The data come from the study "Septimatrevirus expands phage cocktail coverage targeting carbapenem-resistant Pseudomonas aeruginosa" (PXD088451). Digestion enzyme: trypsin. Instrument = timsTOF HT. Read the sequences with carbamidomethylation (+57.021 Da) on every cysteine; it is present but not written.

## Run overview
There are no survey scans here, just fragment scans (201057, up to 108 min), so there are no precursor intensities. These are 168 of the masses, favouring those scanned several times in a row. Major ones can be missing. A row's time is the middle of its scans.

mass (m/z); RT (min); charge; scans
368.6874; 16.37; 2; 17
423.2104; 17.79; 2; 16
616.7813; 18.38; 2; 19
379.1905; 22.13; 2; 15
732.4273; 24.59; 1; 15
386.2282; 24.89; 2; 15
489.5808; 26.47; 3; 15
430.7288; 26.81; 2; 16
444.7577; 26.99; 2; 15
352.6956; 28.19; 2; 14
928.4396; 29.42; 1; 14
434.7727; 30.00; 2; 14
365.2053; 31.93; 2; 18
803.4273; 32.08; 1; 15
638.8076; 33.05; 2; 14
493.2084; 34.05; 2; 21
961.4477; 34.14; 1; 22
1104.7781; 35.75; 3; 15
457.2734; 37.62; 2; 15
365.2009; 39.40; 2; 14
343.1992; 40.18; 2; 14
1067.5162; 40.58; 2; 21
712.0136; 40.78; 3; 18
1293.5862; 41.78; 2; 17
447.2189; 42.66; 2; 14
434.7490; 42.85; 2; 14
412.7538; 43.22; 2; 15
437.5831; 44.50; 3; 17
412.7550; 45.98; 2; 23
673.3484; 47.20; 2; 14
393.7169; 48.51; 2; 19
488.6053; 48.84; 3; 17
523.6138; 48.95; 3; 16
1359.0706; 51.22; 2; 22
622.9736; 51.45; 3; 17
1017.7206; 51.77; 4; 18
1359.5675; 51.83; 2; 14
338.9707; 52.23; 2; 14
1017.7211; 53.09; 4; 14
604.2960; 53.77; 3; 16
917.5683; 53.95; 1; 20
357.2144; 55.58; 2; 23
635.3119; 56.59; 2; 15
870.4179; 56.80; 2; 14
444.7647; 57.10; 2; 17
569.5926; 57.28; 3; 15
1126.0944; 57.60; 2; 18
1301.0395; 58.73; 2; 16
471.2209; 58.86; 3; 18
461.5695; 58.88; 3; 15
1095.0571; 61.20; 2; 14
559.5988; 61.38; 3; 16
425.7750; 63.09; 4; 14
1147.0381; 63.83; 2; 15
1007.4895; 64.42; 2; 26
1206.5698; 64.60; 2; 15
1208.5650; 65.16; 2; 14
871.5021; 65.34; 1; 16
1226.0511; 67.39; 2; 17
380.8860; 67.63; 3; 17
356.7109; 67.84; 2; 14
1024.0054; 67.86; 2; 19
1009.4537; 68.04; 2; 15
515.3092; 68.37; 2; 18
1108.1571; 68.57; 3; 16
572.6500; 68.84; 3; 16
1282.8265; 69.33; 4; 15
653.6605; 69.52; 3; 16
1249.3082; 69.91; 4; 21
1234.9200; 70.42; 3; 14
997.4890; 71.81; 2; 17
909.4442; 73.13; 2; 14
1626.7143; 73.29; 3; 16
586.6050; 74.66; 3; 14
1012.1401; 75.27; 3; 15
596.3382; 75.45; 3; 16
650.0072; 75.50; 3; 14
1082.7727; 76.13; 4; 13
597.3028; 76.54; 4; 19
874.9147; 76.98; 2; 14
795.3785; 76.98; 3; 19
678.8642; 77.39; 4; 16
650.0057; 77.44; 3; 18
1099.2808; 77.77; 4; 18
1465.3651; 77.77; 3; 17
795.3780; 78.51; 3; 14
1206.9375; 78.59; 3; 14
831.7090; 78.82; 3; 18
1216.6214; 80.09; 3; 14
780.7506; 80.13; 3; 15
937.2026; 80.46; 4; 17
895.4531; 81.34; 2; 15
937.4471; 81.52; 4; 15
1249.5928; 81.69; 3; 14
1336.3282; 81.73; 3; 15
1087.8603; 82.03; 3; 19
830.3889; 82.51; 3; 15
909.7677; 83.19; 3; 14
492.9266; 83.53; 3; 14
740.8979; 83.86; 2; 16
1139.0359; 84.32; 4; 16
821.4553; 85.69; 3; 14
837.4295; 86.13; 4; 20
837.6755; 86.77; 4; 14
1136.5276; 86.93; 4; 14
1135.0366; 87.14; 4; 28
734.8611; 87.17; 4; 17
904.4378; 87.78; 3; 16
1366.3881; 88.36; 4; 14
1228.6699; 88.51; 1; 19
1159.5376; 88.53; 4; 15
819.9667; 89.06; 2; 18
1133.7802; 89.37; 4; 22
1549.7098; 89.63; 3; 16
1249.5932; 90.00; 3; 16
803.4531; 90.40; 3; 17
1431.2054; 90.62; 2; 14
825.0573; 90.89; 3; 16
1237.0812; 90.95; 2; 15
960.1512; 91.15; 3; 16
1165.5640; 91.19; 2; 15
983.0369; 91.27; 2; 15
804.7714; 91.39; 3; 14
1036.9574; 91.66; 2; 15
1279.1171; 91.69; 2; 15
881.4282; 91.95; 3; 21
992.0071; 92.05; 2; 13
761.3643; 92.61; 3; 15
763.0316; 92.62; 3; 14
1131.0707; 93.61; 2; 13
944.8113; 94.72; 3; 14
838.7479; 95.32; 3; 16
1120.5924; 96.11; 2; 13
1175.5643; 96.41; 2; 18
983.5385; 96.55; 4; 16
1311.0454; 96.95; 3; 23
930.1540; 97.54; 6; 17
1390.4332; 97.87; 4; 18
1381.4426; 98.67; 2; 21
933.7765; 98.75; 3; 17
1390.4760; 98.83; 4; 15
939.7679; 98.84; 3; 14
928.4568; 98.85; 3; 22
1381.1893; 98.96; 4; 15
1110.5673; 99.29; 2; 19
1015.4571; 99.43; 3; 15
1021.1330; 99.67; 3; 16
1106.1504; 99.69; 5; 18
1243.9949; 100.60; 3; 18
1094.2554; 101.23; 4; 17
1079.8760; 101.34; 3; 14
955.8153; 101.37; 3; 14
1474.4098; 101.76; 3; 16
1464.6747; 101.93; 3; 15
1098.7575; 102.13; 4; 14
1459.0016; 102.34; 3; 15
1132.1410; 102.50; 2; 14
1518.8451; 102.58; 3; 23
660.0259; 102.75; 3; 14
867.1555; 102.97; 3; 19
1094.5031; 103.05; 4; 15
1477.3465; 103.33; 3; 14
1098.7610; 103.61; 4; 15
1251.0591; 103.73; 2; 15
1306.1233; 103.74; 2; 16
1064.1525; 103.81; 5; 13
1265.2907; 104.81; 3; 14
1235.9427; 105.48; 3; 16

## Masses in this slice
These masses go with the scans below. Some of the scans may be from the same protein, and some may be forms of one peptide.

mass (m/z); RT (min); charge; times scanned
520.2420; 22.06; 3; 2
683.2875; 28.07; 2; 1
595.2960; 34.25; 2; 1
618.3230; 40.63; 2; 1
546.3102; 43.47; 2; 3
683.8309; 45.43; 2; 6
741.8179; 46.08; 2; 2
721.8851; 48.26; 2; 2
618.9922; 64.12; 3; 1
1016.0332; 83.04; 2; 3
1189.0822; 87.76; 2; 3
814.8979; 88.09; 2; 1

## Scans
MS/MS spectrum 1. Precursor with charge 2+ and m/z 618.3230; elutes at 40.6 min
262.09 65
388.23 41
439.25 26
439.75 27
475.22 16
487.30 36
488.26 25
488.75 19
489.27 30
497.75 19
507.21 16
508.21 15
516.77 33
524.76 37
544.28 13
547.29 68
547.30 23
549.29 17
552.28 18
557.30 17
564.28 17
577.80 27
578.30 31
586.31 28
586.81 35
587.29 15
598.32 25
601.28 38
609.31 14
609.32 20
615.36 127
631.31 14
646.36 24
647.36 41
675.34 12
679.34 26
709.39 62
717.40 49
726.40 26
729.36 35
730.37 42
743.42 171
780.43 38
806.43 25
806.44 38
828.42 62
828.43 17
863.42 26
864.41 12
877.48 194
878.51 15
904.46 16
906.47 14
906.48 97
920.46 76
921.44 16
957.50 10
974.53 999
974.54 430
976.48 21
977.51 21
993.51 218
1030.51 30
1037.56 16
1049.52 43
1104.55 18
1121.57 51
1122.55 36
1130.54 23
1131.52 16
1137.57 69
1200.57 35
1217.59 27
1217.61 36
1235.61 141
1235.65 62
Explained peaks: y8 at 993.51, y6 at 743.42, y5 at 615.36, y7 at 906.48, y3 at 388.23, y4 at 487.30, y9 at 1122.55, y6-NH3 at 726.40, y8-H2O++ at 488.26, y5-NH3 at 598.32, y8-NH3 at 976.48, prec-H2O++ at 609.32, y8-NH3++ at 488.75, y9-H2O at 1104.55, b4-H2O at 475.22
Shortlist: {"IESYQQVNVR": "99%"}
Further peaks fit a co-eluting peptide: NM(ox)PPANTTFVK (2+), giving b2 at 262.09, y6 at 709.39, y7 at 780.43, y8 at 877.48, y9 at 974.53, y10 at 1121.57

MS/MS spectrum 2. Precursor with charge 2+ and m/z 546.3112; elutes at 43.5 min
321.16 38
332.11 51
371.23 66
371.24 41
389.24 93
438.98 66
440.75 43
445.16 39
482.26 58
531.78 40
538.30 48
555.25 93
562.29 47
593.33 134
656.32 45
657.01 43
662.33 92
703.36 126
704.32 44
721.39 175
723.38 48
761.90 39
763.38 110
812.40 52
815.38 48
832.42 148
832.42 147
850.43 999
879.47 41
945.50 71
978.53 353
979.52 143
Explained peaks: y7 at 850.43, y8 at 978.53, y6 at 721.39, b7 at 832.42, y5 at 593.33, b6 at 703.36, y3 at 389.24, b8 at 945.50, b3 at 371.23, b4-NH3 at 482.26, b5-H2O at 538.30, b7-NH3 at 815.38
Shortlist: {"LKEQGFELK": "99%"}

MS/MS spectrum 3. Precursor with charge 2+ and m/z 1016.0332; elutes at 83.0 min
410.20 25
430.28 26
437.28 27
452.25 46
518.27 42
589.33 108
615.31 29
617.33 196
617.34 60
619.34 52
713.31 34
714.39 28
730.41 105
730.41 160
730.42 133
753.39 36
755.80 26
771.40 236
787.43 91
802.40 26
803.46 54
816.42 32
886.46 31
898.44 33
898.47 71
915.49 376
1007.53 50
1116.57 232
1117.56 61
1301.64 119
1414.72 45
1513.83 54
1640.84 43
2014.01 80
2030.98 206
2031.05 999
Explained peaks: prec at 2031.05, b8 at 915.49, y7 at 771.40, y10 at 1116.57, b5 at 617.33, b6 at 730.41, y12 at 1301.64, a5 at 589.33, b7 at 787.43, b8-NH3 at 898.47, y14 at 1513.83, prec-NH3++ at 1007.53, y13 at 1414.72, b4 at 518.27, y7-H2O at 753.39, y4 at 430.28
Shortlist: {"LFEQVIGQPTFPEDALAR": "90%"}

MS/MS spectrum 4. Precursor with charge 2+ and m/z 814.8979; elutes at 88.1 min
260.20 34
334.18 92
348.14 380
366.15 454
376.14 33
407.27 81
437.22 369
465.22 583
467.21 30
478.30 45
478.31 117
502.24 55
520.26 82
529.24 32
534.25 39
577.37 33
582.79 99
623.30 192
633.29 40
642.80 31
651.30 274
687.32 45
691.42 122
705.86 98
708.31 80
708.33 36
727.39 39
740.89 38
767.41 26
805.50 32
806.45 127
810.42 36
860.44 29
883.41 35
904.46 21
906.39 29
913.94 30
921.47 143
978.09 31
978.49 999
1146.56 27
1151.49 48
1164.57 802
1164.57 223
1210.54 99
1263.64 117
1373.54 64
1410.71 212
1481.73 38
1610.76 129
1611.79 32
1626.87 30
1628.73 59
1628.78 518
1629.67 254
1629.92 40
Explained peaks: y9 at 978.49, y10 at 1164.57, b4 at 465.22, prec at 1628.78, b3 at 366.15, b3-H2O at 348.14, a4 at 437.22, b5 at 651.30, y12 at 1410.71, a5 at 623.30, y8 at 921.47, y7 at 806.45, y6 at 691.42, y11 at 1263.64, y4 at 478.31, y10++ at 582.79, y12++ at 705.86, int SFV at 334.18, int SFVW at 520.26, y3 at 407.27, b6 at 708.31, b10 at 1151.49, b5-H2O at 633.29, y2 at 260.20, y5 at 577.37, y10-H2O at 1146.56
Shortlist: {"MSFVWGDDNVAFLK": "99%"}

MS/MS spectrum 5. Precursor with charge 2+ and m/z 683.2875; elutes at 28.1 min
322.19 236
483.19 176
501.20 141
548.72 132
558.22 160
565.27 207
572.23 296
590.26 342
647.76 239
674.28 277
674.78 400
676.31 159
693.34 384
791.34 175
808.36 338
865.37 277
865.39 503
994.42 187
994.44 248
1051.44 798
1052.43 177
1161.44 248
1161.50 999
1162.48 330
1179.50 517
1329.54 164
Explained peaks: y10-H2O at 1161.50, y9 at 1051.44, y10 at 1179.50, y7 at 865.39, prec-NH3++ at 674.78, y5 at 693.34, y10++ at 590.26, y6 at 808.36, y10-NH3 at 1162.48, prec-H2O++ at 674.28, y11++ at 647.76, y2 at 322.19, y4 at 565.27, y8 at 994.42, b5-H2O at 483.19, y6-NH3 at 791.34, b6 at 558.22, y5-NH3 at 676.31, b5 at 501.20
Shortlist: {"ADQGEGDQNEFR": "99%"}

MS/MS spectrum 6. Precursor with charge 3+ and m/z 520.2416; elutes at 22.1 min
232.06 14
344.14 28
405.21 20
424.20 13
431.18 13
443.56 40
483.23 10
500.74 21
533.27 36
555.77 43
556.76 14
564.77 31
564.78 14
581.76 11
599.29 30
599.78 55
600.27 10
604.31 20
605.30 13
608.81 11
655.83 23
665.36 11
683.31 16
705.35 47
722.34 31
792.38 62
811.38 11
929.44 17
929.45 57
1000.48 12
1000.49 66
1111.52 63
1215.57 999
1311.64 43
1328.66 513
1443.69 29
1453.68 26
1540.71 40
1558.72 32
Explained peaks: y12 at 1215.57, y13 at 1328.66, y11-NH3 at 1111.52, y8 at 792.38, y9 at 929.45, y12-NH3++ at 599.78, y7 at 705.35, y11-H2O++ at 555.77, y13-NH3 at 1311.64, y13+++ at 443.56, y5 at 533.27, prec at 1558.72, y11++ at 564.77, y14++ at 722.34, y12-H2O++ at 599.29, y14 at 1443.69, b3 at 344.14, y13-H2O++ at 655.83, y10++ at 500.74, y4 at 405.21, y6 at 604.31, b4 at 431.18, y10 at 1000.48
Shortlist: {"DDISQAHSTAQGSNK": "99%"}

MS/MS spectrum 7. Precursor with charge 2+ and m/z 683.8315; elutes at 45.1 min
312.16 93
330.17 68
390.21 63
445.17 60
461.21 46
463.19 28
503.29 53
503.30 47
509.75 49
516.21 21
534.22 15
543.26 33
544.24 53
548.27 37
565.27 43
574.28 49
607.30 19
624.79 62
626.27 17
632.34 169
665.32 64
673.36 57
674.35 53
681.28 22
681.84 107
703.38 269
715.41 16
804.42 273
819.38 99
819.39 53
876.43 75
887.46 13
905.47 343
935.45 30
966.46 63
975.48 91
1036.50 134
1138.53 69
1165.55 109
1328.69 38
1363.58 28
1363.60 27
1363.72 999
Explained peaks: -
Shortlist: no reliable match
Some peaks fit a peptide that may have been co-isolated: VTEMTTAELQSR (2+), giving b3 at 330.17, y3 at 390.21, b4 at 461.21, y4 at 503.29, y5 at 632.34, y6 at 703.38, y7 at 804.42, y8 at 905.47, y9 at 1036.50, y10 at 1165.55

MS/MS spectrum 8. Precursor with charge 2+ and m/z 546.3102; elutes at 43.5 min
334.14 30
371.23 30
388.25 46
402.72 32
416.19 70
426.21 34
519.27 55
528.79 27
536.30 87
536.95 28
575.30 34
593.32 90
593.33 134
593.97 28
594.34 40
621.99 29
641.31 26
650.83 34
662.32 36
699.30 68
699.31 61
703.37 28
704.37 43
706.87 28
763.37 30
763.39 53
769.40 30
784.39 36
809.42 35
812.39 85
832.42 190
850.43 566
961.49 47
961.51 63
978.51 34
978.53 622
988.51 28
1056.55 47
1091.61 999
The same precursor as scan 2 and at about the same time. Recurring here: scan 2's b3, b6, b7, y5, y7 and y8.
Explained peaks: prec at 1091.61, y8 at 978.53, y7 at 850.43, b7 at 832.42, y5 at 593.33, y4 at 536.30, y4-NH3 at 519.27, y8-NH3 at 961.49, y6-NH3 at 704.37, b3 at 371.23, b6 at 703.37
Shortlist: {"LKEQGFELK": "99%"}

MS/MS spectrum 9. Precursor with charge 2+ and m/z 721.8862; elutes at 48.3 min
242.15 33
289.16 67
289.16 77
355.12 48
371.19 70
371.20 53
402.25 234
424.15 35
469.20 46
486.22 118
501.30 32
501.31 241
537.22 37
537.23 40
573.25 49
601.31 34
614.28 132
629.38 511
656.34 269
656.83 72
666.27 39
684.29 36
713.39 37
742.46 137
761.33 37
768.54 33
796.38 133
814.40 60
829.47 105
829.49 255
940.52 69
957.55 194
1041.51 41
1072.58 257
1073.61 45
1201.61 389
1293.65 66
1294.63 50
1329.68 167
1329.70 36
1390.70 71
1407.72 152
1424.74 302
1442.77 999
Explained peaks: prec at 1442.77, y5 at 629.38, y10 at 1201.61, y11-H2O++ at 656.34, y9 at 1072.58, y7 at 829.49, y4 at 501.31, y3 at 402.25, y8 at 957.55, y11 at 1329.68, y6 at 742.46, b7-H2O at 796.38, b5 at 614.28, b4 at 486.22, y2 at 289.16, y11-NH3++ at 656.83, b3 at 371.19, y8-NH3 at 940.52, b7 at 814.40, b4-NH3 at 469.20, b9 at 1041.51, b6-NH3 at 684.29, y10++ at 601.31, b2 at 242.15
Shortlist: {"LQEDQSIQVINR": "99%"}

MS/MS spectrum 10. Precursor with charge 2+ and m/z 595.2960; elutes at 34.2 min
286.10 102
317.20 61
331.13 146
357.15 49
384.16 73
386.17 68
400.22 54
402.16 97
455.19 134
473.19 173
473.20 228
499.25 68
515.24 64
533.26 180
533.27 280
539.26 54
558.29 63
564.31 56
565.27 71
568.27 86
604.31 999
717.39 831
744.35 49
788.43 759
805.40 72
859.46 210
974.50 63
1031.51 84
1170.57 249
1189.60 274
Explained peaks: y6 at 604.31, y7 at 717.39, y8 at 788.43, y5 at 533.27, b6 at 473.20, y9 at 859.46, b4 at 331.13, b6-H2O at 455.19, b5 at 402.16, b7-H2O at 568.27, y11 at 1031.51, b5-H2O at 384.16, y10 at 974.50, y3 at 317.20, b9 at 744.35
Shortlist: {"ASGDAALASEAAR": "90%", "ASGDAALAGETAR": "5%"}
The evidence is split between these peptides.

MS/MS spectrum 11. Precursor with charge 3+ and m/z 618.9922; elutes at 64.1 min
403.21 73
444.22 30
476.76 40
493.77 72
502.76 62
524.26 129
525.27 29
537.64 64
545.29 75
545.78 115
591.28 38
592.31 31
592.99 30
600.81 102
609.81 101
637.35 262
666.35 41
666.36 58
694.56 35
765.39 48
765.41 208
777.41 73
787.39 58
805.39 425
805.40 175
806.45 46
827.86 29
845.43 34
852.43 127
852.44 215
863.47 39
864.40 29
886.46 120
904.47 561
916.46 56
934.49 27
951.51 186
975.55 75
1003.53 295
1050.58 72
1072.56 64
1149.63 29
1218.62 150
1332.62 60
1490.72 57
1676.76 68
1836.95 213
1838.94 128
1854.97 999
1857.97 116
Explained peaks: prec at 1854.97, b8 at 904.47, b7 at 805.39, b9 at 1003.53, y4 at 637.35, y6 at 852.44, y5 at 765.41, y7 at 951.51, b11 at 1218.62, y3 at 524.26, b8-H2O at 886.46, b10++ at 545.78, b11-H2O++ at 600.81, b11++ at 609.81, b7++ at 403.21, y8 at 1050.58, y13+++ at 537.64, b10-H2O at 1072.56, b7-H2O at 787.39, b12++ at 666.36, y14++ at 863.47, b8-NH3++ at 444.22, y9 at 1149.63, y7-NH3 at 934.49
Shortlist: {"EDHRAPVVVSQLWYR": "99%"}

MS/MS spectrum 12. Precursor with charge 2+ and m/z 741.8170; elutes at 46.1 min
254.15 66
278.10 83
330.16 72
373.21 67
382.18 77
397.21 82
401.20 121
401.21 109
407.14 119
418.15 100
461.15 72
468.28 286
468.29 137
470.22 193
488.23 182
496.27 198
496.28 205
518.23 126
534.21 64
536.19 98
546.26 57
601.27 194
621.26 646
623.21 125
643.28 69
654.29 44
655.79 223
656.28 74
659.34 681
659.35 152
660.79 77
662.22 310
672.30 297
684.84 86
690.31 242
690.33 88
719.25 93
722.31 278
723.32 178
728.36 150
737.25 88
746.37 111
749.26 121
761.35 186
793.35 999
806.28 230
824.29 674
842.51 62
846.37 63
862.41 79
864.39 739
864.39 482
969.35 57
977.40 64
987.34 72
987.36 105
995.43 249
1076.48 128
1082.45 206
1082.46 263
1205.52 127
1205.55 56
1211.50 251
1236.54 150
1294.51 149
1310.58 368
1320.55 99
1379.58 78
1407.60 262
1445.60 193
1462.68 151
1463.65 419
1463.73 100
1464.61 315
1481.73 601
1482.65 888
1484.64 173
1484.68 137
Explained peaks: b6 at 659.34, y8 at 824.29, a5 at 468.28, b13 at 1407.60, int PEVYSN at 690.31, y8-H2O at 806.28, b5 at 496.28, b7-H2O at 728.36, y12-H2O at 1294.51, b10 at 1076.48, b11 at 1205.52, y6 at 623.21, y4 at 407.14, b7 at 746.37, y9 at 987.36, int SNSE at 418.15, b12 at 1320.55, y5 at 536.19, y7-H2O at 719.25, y7 at 737.25, y3 at 278.10, b4 at 397.21, a13 at 1379.58, int SEED at 461.15, y9-H2O at 969.35
Shortlist: {"LGPEVYSNSEEDSG": "99%"}

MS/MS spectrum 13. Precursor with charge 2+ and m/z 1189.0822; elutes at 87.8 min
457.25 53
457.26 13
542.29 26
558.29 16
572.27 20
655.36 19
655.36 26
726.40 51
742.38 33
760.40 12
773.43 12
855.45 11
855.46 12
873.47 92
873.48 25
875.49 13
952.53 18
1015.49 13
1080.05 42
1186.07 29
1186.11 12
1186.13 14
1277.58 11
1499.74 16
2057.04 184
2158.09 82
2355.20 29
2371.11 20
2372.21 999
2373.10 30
Explained peaks: -
Shortlist: unidentified

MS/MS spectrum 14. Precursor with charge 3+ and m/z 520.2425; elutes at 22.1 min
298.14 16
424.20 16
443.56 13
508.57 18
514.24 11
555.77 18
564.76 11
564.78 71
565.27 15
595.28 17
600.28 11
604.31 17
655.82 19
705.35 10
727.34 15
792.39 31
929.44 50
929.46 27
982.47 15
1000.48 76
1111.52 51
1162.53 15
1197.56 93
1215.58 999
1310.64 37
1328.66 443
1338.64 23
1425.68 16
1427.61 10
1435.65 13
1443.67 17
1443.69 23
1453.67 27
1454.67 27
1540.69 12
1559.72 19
Same precursor as scan 6 and at about the same time. Recurring here: that scan's y8, y9, y10, y11++, y12, y13, y13+++ and y14.
Explained peaks: y12 at 1215.58, y13 at 1328.66, y12-H2O at 1197.56, y10 at 1000.48, y11++ at 564.78, y11-NH3 at 1111.52, y9 at 929.44, y13-H2O at 1310.64, y8 at 792.39, y14 at 1443.69, y13-H2O++ at 655.82, y11-H2O++ at 555.77, y6 at 604.31, y14-H2O at 1425.68, int SQAH at 424.20, y10-H2O at 982.47, y13+++ at 443.56, prec-H2O+++ at 514.24, y7 at 705.35
Shortlist: {"DDISQAHSTAQGSNK": "99%"}

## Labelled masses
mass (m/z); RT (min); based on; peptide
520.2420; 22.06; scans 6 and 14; DDISQAHSTAQGSNK
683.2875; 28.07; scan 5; ADQGEGDQNEFR
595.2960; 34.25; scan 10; ASGDAALASEAAR
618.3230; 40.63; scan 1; IESYQQVNVR
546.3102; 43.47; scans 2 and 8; LKEQGFELK
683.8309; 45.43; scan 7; unlabelled
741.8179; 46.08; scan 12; LGPEVYSNSEEDSG
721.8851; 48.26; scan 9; LQEDQSIQVINR
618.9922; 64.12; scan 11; EDHRAPVVVSQLWYR
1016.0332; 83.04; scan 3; LFEQVIGQPTFPEDALAR
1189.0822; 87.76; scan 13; unlabelled
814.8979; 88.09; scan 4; MSFVWGDDNVAFLK